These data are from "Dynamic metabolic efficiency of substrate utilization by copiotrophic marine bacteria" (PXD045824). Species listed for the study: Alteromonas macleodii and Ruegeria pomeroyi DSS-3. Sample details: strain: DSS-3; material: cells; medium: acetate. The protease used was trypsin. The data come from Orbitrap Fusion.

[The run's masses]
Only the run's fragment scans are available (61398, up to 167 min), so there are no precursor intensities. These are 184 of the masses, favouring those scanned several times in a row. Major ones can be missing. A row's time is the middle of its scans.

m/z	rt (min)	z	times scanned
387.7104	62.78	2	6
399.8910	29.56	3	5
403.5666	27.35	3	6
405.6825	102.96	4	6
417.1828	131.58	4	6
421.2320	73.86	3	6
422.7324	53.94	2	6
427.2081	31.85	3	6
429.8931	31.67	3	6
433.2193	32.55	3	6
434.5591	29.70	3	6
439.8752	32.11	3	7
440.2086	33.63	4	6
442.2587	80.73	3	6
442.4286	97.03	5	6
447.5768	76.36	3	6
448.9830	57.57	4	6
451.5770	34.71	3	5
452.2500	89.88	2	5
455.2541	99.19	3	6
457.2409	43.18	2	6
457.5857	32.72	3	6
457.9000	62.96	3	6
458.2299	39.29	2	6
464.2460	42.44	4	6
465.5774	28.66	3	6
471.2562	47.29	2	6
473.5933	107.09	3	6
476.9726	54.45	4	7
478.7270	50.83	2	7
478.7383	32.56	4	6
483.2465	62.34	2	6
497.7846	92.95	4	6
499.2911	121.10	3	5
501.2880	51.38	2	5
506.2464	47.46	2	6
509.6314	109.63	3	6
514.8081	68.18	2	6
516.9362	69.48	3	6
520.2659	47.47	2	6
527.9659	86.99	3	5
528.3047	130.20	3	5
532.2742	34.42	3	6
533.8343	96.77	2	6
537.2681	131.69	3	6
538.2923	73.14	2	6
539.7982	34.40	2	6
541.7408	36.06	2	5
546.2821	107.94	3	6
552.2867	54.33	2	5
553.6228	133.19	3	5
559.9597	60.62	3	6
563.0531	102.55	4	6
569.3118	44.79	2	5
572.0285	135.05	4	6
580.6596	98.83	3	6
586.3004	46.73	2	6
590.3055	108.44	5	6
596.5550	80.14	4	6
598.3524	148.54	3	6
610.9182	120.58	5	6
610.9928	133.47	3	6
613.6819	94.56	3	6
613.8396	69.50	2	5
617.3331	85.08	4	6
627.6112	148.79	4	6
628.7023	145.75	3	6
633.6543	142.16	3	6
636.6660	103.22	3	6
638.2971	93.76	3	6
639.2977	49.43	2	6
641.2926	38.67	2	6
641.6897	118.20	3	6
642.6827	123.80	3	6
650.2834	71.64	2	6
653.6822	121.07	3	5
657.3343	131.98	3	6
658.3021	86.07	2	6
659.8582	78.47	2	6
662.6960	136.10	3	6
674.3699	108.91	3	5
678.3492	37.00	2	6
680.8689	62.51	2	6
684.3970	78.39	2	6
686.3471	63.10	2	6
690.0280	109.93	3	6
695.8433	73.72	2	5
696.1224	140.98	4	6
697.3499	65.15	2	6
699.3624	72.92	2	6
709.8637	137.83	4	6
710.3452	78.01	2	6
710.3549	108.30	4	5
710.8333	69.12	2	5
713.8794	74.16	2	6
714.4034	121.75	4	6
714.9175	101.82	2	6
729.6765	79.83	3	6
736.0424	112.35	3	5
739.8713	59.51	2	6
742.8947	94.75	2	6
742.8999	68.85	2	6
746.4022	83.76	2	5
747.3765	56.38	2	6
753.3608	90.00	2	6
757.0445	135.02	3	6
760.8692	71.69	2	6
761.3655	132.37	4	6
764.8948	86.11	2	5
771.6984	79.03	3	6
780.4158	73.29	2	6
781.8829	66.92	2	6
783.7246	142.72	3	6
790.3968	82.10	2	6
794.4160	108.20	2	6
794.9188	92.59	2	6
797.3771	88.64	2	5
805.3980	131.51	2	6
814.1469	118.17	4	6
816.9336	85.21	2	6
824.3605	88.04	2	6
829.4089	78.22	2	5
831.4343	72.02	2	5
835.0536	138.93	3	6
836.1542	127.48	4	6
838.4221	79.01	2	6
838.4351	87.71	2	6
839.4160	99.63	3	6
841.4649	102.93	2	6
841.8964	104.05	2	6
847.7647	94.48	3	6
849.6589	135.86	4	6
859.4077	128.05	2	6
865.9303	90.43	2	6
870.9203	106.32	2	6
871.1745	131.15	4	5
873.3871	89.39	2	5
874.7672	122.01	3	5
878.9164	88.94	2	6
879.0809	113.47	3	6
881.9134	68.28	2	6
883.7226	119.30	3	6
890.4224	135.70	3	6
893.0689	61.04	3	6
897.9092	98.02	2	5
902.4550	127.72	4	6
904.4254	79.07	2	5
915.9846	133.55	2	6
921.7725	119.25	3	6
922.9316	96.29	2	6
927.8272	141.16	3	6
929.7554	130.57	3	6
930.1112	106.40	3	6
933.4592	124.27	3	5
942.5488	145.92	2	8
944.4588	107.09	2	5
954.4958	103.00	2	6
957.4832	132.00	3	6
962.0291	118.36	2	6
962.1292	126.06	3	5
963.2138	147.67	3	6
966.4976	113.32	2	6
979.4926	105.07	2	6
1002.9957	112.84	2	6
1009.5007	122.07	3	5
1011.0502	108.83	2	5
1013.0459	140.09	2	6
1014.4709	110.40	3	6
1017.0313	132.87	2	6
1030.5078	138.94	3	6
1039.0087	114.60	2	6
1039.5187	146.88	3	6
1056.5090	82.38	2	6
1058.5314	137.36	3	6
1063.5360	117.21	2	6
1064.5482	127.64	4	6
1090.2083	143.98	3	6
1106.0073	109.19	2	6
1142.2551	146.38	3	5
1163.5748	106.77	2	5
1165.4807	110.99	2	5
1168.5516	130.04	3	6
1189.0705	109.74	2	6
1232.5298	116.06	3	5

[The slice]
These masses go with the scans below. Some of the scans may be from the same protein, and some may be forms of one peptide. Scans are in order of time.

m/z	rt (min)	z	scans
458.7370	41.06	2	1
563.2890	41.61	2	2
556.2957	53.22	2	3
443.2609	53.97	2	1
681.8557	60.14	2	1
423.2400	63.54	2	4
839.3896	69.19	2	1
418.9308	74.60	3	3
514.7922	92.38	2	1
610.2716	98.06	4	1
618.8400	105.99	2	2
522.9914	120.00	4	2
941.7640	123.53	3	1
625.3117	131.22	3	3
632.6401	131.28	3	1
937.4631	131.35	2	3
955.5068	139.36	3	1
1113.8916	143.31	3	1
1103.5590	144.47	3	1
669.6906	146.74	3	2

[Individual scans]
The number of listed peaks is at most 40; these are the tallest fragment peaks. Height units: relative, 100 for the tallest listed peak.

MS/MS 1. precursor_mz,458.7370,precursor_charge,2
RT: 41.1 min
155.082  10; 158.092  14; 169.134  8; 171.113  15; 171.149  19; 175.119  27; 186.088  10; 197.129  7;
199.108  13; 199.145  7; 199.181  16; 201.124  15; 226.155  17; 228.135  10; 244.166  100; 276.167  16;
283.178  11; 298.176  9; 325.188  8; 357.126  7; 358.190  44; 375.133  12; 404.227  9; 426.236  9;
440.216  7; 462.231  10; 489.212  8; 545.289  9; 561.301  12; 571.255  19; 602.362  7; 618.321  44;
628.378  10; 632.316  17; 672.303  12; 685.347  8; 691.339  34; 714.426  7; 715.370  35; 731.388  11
Leading candidate: NAVSPAMAR
Confidence: probable
Peaks accounted for: 158.092 is a2; 175.119 is y1; 186.088 is b2; 545.289 is y5; 632.316 is y6; 731.388 is y7

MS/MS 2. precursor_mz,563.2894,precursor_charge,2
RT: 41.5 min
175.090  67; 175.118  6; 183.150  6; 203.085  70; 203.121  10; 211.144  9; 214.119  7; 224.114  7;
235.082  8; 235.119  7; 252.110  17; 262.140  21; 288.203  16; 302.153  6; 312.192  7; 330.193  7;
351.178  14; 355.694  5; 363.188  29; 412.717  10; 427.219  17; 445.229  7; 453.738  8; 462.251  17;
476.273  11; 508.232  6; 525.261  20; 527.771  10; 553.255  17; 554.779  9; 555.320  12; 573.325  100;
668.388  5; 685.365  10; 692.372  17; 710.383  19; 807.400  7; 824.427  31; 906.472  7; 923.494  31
Leading candidate: AMVNHPLTDK
Confidence: confident
Peaks accounted for: 175.090 is a2; 183.150 is PL-CO internal; 203.085 is b2; 211.144 is PL internal; 214.119 is VN internal; 224.114 is NH-CO internal; 235.119 is HP internal; 252.110 is NH internal; 262.140 is y2; 302.153 is b3; 312.192 is PLT internal; 351.178 is VNH internal; 355.694 is y6++; 363.188 is y3; 412.717 is y7++; 427.219 is PLTD internal; 453.738 is y8-NH3++; 462.251 is y8++; 476.273 is y4; 525.261 is a5; 527.771 is y9++; 553.255 is b5; 554.779 is precursor-NH3++; 573.325 is y5; 692.372 is y6-H2O; 710.383 is y6; 807.400 is y7-NH3; 824.427 is y7; 906.472 is y8-NH3; 923.494 is y8

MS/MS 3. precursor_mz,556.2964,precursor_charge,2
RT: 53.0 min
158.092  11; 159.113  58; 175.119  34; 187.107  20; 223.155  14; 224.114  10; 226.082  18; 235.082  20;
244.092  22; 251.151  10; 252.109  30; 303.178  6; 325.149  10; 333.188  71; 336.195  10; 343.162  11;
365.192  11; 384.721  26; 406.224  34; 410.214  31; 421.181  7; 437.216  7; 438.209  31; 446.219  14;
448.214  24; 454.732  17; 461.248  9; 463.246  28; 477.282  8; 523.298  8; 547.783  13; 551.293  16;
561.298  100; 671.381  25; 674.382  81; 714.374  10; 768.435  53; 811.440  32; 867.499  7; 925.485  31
Leading candidate: SVNHILDSAR
Confidence: confident
Peaks accounted for: 158.092 is y1-NH3; 159.113 is a2; 175.119 is y1; 187.107 is b2; 223.155 is HI-CO internal; 224.114 is NH-CO internal; 251.151 is HI internal; 252.109 is NH internal; 333.188 is y3; 365.192 is NHI internal; 406.224 is y7++; 410.214 is a4; 421.181 is b4-NH3; 438.209 is b4; 448.214 is y4; 454.732 is y8-NH3++; 463.246 is y8++; 523.298 is a5; 547.783 is precursor-NH3++; 551.293 is b5; 561.298 is y5; 674.382 is y6; 811.440 is y7; 925.485 is y8

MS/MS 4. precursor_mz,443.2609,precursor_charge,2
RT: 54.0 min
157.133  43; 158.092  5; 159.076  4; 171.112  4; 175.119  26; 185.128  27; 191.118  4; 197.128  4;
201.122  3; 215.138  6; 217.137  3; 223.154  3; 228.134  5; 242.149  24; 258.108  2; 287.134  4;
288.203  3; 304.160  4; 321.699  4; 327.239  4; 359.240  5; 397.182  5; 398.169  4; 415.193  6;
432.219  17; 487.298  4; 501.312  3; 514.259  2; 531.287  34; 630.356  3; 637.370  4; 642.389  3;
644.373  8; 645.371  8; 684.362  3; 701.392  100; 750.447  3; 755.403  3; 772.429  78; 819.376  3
Leading candidate: IAGLVQER
Confidence: confident
Peaks accounted for: 157.133 is a2; 158.092 is y1-NH3; 171.112 is GL internal; 175.119 is y1; 185.128 is b2; 228.134 is VQ internal; 242.149 is b3; 258.108 is QE internal; 287.134 is y2-NH3; 304.160 is y2; 415.193 is y3-NH3; 432.219 is y3; 514.259 is y4-NH3; 531.287 is y4; 644.373 is y5; 684.362 is y6-NH3; 701.392 is y6; 755.403 is y7-NH3; 772.429 is y7

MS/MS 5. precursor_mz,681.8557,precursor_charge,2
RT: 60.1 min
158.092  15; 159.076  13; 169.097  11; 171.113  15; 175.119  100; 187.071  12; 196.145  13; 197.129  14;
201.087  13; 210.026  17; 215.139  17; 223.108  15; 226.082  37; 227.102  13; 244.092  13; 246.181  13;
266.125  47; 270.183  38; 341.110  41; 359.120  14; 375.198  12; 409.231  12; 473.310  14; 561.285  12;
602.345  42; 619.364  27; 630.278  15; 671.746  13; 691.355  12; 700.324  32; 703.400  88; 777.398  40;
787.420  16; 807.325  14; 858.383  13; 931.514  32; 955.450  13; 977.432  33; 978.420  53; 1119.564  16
Leading candidate: unknown

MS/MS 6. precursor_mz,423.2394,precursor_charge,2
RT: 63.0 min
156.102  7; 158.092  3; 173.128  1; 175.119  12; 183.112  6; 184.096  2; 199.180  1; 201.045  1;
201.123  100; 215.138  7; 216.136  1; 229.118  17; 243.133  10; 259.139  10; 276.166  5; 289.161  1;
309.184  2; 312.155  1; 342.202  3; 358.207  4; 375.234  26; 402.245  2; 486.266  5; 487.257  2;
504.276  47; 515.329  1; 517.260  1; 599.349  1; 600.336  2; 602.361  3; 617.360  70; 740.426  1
Leading candidate: DIIEVTR
Confidence: confident
Peaks accounted for: 158.092 is y1-NH3; 175.119 is y1; 201.123 is a2; 215.138 is IE-CO internal; 229.118 is b2; 243.133 is IE internal; 259.139 is y2-NH3; 276.166 is y2; 309.184 is y5++; 342.202 is b3; 358.207 is y3-NH3; 375.234 is y3; 486.266 is y4-H2O; 504.276 is y4; 599.349 is y5-H2O; 600.336 is y5-NH3; 617.360 is y5

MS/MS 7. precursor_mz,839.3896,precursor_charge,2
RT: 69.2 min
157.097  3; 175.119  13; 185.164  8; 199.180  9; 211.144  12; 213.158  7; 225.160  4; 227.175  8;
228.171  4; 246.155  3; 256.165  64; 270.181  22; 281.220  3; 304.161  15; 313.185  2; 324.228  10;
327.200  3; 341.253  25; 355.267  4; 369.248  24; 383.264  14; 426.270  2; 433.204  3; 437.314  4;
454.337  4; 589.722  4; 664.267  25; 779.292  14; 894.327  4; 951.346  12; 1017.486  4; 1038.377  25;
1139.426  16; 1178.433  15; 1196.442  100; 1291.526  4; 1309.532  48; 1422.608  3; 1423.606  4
Leading candidate: VGVILGTSGDDC(cam)AEER
Confidence: confident
Peaks accounted for: 157.097 is b2; 175.119 is y1; 185.164 is VI-CO internal; 199.180 is IL-CO internal; 213.158 is VI internal; 227.175 is IL internal; 228.171 is a3; 256.165 is b3; 270.181 is GVI internal; 304.161 is y2; 341.253 is a4; 369.248 is b4; 383.264 is GVIL internal; 433.204 is y3; 589.722 is y11-H2O++; 664.267 is y5; 779.292 is y6; 894.327 is y7; 951.346 is y8; 1038.377 is y9; 1139.426 is y10; 1178.433 is y11-H2O; 1196.442 is y11; 1291.526 is y12-H2O; 1309.532 is y12; 1422.608 is y13; 1423.606 is y13 M+1

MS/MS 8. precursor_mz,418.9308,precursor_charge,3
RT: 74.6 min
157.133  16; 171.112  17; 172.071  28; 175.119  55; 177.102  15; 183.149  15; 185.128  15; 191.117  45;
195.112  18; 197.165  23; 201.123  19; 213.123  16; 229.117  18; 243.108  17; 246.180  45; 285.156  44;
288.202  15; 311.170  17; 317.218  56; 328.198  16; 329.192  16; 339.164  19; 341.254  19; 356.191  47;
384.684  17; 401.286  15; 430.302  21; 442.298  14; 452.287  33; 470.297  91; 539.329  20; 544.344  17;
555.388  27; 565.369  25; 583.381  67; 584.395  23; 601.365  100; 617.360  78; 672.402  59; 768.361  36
Leading candidate: KLVEIAGNIAVK
Confidence: confident
Peaks accounted for: 157.133 is IA-CO internal; 171.112 is AV internal; 172.071 is GN internal; 185.128 is IA internal; 201.123 is VE-CO internal; 229.117 is VE internal; 243.108 is AGN internal; 246.180 is y2; 285.156 is GNI internal; 317.218 is y3; 341.254 is b3; 356.191 is IAGN internal; 430.302 is y4; 442.298 is a4; 452.287 is b4-H2O; 470.297 is b4; 544.344 is y5; 555.388 is a5; 565.369 is b5-H2O; 583.381 is b5; 601.365 is y6; 672.402 is y7

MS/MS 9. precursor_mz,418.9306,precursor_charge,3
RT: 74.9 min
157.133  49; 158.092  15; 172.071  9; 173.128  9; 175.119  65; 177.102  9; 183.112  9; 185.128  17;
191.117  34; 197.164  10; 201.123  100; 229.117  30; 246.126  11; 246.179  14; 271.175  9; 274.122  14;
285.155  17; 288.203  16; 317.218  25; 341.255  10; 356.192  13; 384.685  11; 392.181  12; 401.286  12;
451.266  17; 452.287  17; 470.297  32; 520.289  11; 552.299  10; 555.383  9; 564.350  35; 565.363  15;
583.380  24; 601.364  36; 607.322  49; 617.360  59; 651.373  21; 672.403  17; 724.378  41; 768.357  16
The same precursor as scan 8 and at about the same time. Recurring here: that scan's b3, b4, b5, y2, y3, y6 and y7.
Leading candidate: KLVEIAGNIAVK
Confidence: confident
Peaks accounted for: 246.179 is y2; 285.155 is GNI internal; 317.218 is y3; 341.255 is b3; 356.192 is IAGN internal; 452.287 is b4-H2O; 470.297 is b4; 555.383 is a5; 583.380 is b5; 601.364 is y6; 672.403 is y7

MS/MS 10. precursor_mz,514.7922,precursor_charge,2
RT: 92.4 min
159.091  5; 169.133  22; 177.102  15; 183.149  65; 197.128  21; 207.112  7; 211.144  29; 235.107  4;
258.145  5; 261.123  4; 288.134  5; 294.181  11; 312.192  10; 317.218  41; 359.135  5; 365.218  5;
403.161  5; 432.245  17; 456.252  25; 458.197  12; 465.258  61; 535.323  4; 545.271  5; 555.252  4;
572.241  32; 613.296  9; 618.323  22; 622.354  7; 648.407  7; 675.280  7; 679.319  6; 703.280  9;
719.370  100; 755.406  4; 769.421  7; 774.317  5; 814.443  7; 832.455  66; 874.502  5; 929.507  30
Leading candidate: VPLTWDGLK
Confidence: confident
Peaks accounted for: 159.091 is Imm-W; 169.133 is a2; 183.149 is PL-CO internal; 197.128 is b2; 211.144 is PL internal; 288.134 is TW internal; 312.192 is PLT internal; 317.218 is y3; 359.135 is WDG internal; 403.161 is TWD internal; 432.245 is y4; 456.252 is y8-H2O++; 465.258 is y8++; 613.296 is PLTWD internal; 618.323 is y5; 719.370 is y6; 814.443 is y7-H2O; 832.455 is y7; 929.507 is y8
Likely interfering peptide: RADDNMAFSGLAFK (3+, m/z 514.92): 294.181 is y2; 365.218 is y3; 458.197 is b4; 535.323 is y5; 572.241 is b5; 622.354 is y6; 703.280 is b6; 769.421 is y7; 774.317 is b7

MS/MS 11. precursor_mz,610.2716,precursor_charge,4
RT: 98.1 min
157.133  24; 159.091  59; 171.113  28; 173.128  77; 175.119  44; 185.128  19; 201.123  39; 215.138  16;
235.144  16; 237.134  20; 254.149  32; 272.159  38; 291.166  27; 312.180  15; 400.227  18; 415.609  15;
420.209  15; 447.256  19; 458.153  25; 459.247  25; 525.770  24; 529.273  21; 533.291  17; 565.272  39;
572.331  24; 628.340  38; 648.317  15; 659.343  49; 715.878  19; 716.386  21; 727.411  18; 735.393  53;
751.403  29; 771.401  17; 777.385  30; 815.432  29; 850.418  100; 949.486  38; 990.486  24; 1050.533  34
Leading candidate: unassigned

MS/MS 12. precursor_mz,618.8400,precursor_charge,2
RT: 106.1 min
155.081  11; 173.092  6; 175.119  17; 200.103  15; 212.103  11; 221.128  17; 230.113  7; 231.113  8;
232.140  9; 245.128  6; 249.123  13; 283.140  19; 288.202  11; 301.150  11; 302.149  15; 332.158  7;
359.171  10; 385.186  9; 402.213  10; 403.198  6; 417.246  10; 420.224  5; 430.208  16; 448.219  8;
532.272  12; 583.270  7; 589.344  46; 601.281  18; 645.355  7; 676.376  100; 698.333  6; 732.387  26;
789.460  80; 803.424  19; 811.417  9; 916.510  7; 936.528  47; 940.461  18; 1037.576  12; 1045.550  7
Leading candidate: AGATFISPFIGR
Confidence: confident
Peaks accounted for: 155.081 is AT-H2O internal; 173.092 is AT internal; 175.119 is y1; 200.103 is b3; 212.103 is GAT-H2O internal; 221.128 is TF-CO internal; 230.113 is GAT internal; 231.113 is TF-H2O internal; 232.140 is y2; 245.128 is PF internal; 249.123 is TF internal; 283.140 is b4-H2O; 301.150 is b4; 332.158 is SPF internal; 420.224 is a5; 430.208 is b5-H2O; 448.219 is b5; 589.344 is y5; 676.376 is y6; 789.460 is y7; 936.528 is y8; 1037.576 is y9
Likely interfering peptide: KEDLDPIEIASIDEIR (3+, m/z 619.32): 288.202 is y2; 417.246 is y3; 532.272 is y4; 601.281 is b5; 645.355 is y5; 698.333 is b6; 732.387 is y6; 803.424 is y7; 811.417 is b7; 916.510 is y8; 940.461 is b8; 1045.550 is y9

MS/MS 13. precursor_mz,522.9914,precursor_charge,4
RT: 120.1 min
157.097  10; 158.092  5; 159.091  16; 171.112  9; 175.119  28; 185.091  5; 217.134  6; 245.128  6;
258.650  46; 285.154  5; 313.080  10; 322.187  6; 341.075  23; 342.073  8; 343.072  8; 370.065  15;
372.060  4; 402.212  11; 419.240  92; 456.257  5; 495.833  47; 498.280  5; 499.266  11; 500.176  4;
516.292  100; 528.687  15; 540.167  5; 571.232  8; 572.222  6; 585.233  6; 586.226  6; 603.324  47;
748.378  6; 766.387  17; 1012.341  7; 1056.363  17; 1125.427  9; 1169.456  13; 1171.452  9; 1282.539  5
Leading candidate: no reliable match

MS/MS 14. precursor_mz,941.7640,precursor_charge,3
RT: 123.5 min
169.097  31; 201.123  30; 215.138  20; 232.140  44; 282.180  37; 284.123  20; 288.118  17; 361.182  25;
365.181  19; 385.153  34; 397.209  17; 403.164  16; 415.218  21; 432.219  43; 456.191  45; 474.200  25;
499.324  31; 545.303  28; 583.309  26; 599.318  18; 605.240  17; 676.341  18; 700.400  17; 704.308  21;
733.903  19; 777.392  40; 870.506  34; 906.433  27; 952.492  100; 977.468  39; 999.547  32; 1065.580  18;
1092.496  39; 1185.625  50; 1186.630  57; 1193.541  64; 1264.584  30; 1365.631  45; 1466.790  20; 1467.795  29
Leading candidate: EIC(cam)AMVDGPVSAEVTATDAETMIAEGR
Confidence: confident
Peaks accounted for: 215.138 is a2; 232.140 is y2; 288.118 is SAE internal; 361.182 is y3; 385.153 is b3-H2O; 403.164 is b3; 432.219 is y4; 456.191 is b4-H2O; 474.200 is b4; 545.303 is y5; 605.240 is b5; 676.341 is y6; 704.308 is b6; 777.392 is y7; 906.433 is y8; 977.468 is y9; 1092.496 is y10; 1193.541 is y11; 1264.584 is y12; 1365.631 is y13
Likely interfering peptide: LSVDPALWEGLSNPAALK (2+, m/z 941.01): 201.123 is b2; 415.218 is b4; 499.324 is y5; 583.309 is b6; 700.400 is y7; 870.506 is y9; 999.547 is y10; 1185.625 is y11; 1466.790 is y14

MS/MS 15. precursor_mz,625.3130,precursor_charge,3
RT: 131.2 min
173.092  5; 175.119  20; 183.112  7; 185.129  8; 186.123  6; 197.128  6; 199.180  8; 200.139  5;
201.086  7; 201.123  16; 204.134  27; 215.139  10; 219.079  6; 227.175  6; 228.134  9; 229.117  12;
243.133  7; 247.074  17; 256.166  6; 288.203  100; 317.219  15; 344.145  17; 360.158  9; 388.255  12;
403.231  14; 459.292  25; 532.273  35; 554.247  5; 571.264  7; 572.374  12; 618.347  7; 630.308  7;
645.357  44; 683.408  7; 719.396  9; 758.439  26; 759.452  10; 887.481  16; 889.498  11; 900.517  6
Leading candidate: LDDINLDGMELIEDIR
Confidence: confident
Peaks accounted for: 175.119 is y1; 199.180 is LI-CO internal; 200.139 is IN-CO internal; 201.123 is a2; 215.139 is EL-CO internal; 227.175 is LI internal; 228.134 is IN internal; 229.117 is b2; 243.133 is EL internal; 288.203 is y2; 344.145 is b3; 403.231 is y3; 532.273 is y4; 554.247 is b5-NH3; 645.357 is y5; 758.439 is y6; 887.481 is y7
Likely interfering peptide: TTQDIAILMGLTAATVEK (3+, m/z 626.01): 618.347 is y6; 630.308 is b6; 719.396 is y7; 889.498 is y9

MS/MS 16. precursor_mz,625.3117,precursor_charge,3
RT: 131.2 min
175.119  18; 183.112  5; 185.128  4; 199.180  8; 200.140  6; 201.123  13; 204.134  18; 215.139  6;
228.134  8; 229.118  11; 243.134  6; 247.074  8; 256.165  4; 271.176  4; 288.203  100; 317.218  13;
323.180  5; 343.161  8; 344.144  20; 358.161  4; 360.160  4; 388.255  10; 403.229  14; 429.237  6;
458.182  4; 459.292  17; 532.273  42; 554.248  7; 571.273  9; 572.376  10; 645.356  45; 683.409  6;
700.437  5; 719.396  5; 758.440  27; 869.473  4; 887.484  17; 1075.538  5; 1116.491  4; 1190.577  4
Same precursor as scan 15 and at about the same time. Shared peaks include that scan's b3, y1, y2, y3, y4, y5, y6 and y7.
Leading candidate: LDDINLDGMELIEDIR
Confidence: confident
Peaks accounted for: 175.119 is y1; 200.140 is IN-CO internal; 201.123 is a2; 215.139 is EL-CO internal; 228.134 is IN internal; 229.118 is b2; 243.134 is EL internal; 271.176 is y2-NH3; 288.203 is y2; 323.180 is y5++; 343.161 is DIN internal; 344.144 is b3; 358.161 is IED internal; 403.229 is y3; 532.273 is y4; 554.248 is b5-NH3; 571.273 is b5; 645.356 is y5; 758.440 is y6; 869.473 is y7-H2O; 887.484 is y7; 1075.538 is y9; 1116.491 is b10; 1190.577 is y10

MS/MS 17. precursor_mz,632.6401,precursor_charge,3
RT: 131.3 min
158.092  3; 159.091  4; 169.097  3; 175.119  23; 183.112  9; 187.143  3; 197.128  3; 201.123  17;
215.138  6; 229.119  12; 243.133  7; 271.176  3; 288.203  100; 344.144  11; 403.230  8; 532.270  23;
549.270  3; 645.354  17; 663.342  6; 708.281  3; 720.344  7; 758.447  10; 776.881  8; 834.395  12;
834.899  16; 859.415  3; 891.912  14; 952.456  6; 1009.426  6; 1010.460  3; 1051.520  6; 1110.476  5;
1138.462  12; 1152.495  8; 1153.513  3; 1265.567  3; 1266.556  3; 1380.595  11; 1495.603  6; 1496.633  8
Compared with scan 15, this peptide measures about 21.98 Da heavier. The peaks in common include that scan's b2, b3, y1, y2, y3, y4, y5 and y6.
Leading candidate: LDDINLDGMELIEDIR with a sodium ion in place of a proton (+21.982 Da) (unlocalised)
Confidence: probable
Peaks accounted for: 158.092 is y1-NH3; 175.119 is y1; 201.123 is a2; 215.138 is EL-CO internal; 229.119 is b2; 243.133 is EL internal; 271.176 is y2-NH3; 288.203 is y2; 344.144 is b3; 403.230 is y3; 532.270 is y4; 645.354 is y5; 720.344 is y12++; 758.447 is y6; 776.881 is y13++; 834.395 is y14++; 834.899 is y14++ M+1; 891.912 is y15++; 1009.426 is b9; 1110.476 is a10; 1138.462 is b10

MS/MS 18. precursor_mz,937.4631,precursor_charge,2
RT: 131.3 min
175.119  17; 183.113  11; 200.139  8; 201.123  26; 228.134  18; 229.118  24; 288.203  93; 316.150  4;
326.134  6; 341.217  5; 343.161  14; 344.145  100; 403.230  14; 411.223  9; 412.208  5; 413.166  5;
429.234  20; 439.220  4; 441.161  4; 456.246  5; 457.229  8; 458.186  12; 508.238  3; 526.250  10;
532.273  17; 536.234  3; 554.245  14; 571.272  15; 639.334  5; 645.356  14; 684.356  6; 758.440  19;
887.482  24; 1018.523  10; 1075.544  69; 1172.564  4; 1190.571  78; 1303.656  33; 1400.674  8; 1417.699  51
The same neutral mass as scan 16, in a different charge state and at about the same time. The peaks in common include that scan's y2, y3, y4, y5, y6, y7, y9 and y10.
Leading candidate: LDDINLDGMELIEDIR
Confidence: confident
Peaks accounted for: 175.119 is y1; 200.139 is IN-CO internal; 201.123 is a2; 228.134 is IN internal; 229.118 is b2; 288.203 is y2; 316.150 is a3; 326.134 is b3-H2O; 341.217 is INL internal; 343.161 is DIN internal; 344.145 is b3; 403.230 is y3; 429.234 is a4; 439.220 is b4-H2O; 456.246 is DINL internal; 457.229 is b4; 458.186 is DDIN internal; 532.273 is y4; 554.245 is b5-NH3; 571.272 is b5; 645.356 is y5; 684.356 is b6; 758.440 is y6; 887.482 is y7; 1018.523 is y8; 1075.544 is y9; 1172.564 is y10-H2O; 1190.571 is y10; 1303.656 is y11; 1400.674 is y12-NH3; 1417.699 is y12

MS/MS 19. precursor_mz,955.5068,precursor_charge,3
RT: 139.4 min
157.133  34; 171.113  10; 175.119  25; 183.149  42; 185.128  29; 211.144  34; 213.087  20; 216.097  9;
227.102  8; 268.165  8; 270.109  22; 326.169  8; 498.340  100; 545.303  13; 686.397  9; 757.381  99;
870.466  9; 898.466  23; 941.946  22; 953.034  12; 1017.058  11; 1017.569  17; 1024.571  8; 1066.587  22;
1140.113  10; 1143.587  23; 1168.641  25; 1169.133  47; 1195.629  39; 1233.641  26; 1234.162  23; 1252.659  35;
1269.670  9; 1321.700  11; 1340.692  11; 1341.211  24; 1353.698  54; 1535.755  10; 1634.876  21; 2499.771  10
Leading candidate: ALSGAEGFVEELLARPGDTLAPGDPILR
Confidence: probable
Peaks accounted for: 157.133 is a2; 175.119 is y1; 185.128 is b2; 216.097 is SGA internal; 270.109 is PGD internal; 326.169 is DPI internal; 498.340 is y4; 1017.058 is y19++; 1066.587 is y20++; 1140.113 is y21++; 1168.641 is y22++; 1169.133 is y22++ M+1; 1321.700 is y13; 1340.692 is y26++
Likely interfering peptide: MWLDMEGVTAVPLATGPDLLPDVEAAR (3+, m/z 956.48): 545.303 is y5; 757.381 is y7; 870.466 is y8; 1195.629 is y11; 1252.659 is y12; 1353.698 is y13; 1634.876 is y16

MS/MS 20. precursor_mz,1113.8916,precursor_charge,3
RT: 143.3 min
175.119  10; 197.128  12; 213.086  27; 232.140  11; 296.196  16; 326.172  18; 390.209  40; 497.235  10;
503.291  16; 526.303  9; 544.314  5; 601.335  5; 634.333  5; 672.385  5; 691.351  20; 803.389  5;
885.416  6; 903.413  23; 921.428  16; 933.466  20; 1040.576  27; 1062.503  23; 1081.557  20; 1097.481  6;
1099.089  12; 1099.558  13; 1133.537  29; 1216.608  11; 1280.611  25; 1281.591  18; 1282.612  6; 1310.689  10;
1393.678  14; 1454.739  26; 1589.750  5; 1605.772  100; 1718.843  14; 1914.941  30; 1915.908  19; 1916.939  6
Leading candidate: unknown
Seems to contain ions of: FSVTDGGASVPVVFTGVLPDLFAENQGMIGTGR (3+, m/z 1113.56): 175.119 is y1; 232.140 is y2; 390.209 is y4; 503.291 is y5; 634.333 is y6; 691.351 is y7; 921.428 is b10; 1062.503 is y10; 1133.537 is y11; 1280.611 is y12; 1605.772 is y15; 1718.843 is y16

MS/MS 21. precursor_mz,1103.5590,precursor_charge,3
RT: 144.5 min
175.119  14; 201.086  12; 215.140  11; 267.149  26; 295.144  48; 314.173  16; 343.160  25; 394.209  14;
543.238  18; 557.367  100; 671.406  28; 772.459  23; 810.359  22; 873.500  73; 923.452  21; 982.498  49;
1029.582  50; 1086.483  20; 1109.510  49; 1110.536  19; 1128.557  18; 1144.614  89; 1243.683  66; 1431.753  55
Leading candidate: FFVDTAEIDAIAELNDLGMVDGVTTNPSLIK
Confidence: probable
Peaks accounted for: 201.086 is AE internal; 267.149 is a2; 295.144 is b2; 343.160 is LND internal; 394.209 is b3; 557.367 is y5; 671.406 is y6; 772.459 is y7; 810.359 is b7; 873.500 is y8; 923.452 is b8; 1029.582 is y10; 1109.510 is b10; 1144.614 is y11; 1243.683 is y12; 1431.753 is y14

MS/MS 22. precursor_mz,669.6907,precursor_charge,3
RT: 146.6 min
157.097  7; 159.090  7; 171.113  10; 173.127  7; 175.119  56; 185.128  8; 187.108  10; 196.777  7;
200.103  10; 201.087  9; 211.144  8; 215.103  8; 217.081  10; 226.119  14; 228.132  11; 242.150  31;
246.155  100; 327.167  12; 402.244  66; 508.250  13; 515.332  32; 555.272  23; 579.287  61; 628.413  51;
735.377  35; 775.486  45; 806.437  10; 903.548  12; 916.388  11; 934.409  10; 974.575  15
Leading candidate: TDPQTLDYVAQFLLGVAR
Confidence: confident
Peaks accounted for: 157.097 is GV internal; 171.113 is VA internal; 175.119 is y1; 200.103 is AQ internal; 217.081 is b2; 226.119 is PQ internal; 228.132 is GVA internal; 246.155 is y2; 327.167 is PQT internal; 402.244 is y4; 515.332 is y5; 555.272 is PQTLD internal; 628.413 is y6; 775.486 is y7; 903.548 is y8; 934.409 is b8; 974.575 is y9

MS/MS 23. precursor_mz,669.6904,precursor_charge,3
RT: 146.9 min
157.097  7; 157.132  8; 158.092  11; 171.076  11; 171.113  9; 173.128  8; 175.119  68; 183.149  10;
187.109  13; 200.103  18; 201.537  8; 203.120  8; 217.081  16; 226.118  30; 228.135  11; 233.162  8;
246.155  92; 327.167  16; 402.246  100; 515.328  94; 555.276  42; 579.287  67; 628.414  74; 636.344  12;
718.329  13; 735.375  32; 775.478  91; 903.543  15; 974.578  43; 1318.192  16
The same precursor as scan 22 and at about the same time. Shared peaks include that scan's y1, y2, y4, y5, y6, y7, y8 and y9.
Leading candidate: TDPQTLDYVAQFLLGVAR
Confidence: confident
Peaks accounted for: 157.097 is GV internal; 158.092 is y1-NH3; 171.113 is VA internal; 175.119 is y1; 200.103 is AQ internal; 217.081 is b2; 226.118 is PQ internal; 228.135 is GVA internal; 246.155 is y2; 327.167 is PQT internal; 402.246 is y4; 515.328 is y5; 555.276 is PQTLD internal; 628.414 is y6; 775.478 is y7; 903.543 is y8; 974.578 is y9

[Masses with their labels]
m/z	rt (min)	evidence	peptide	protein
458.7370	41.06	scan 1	NAVSPAMAR	Peptidase, M50 family (Q5LPY2)
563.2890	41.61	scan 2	AMVNHPLTDK	tal
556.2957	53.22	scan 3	SVNHILDSAR	tal
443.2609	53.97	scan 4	IAGLVQER	Response regulator (Q5LUX1)
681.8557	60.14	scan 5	no label	-
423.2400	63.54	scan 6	DIIEVTR	tal
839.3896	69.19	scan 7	VGVILGTSGDDC(cam)AEER	Response regulator (Q5LUX1)
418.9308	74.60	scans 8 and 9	KLVEIAGNIAVK	tal
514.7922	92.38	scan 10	VPLTWDGLK	tal
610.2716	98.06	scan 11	no label	-
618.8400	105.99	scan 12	AGATFISPFIGR	tal
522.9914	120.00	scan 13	no label	-
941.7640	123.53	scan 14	EIC(cam)AMVDGPVSAEVTATDAETMIAEGR	tal
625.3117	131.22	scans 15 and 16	LDDINLDGMELIEDIR	tal
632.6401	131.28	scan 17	LDDINLDGMELIEDIR with a sodium ion in place of a proton (+21.982 Da); the site is not settled	tal
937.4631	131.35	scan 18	LDDINLDGMELIEDIR	tal
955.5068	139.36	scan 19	ALSGAEGFVEELLARPGDTLAPGDPILR	Peptidase, M50 family (Q5LPY2)
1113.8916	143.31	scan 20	no label	-
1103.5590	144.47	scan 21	FFVDTAEIDAIAELNDLGMVDGVTTNPSLIK	tal
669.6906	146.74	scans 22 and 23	TDPQTLDYVAQFLLGVAR	Response regulator (Q5LUX1)

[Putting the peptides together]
- Scans 1 and 19: 2 peptides of Peptidase, M50 family (SPO2714, Q5LPY2). These scans cover residues 347-355 and 465-492 of its 715 residues.
- Scans 2, 3, 6, 8, 9, 10, 12, 14, 15, 16, 17, 18 and 21: 9 peptides of Probable transaldolase (tal, Q5LNS5). These scans cover residues 3-33, 38-92, 121-148, 167-176 and 191-200 of its 217 residues.
- Scans 4, 7, 22 and 23: 3 peptides of Response regulator (SPO0931, Q5LUX1). These scans cover residues 95-110, 177-194 and 225-232 of its 239 residues.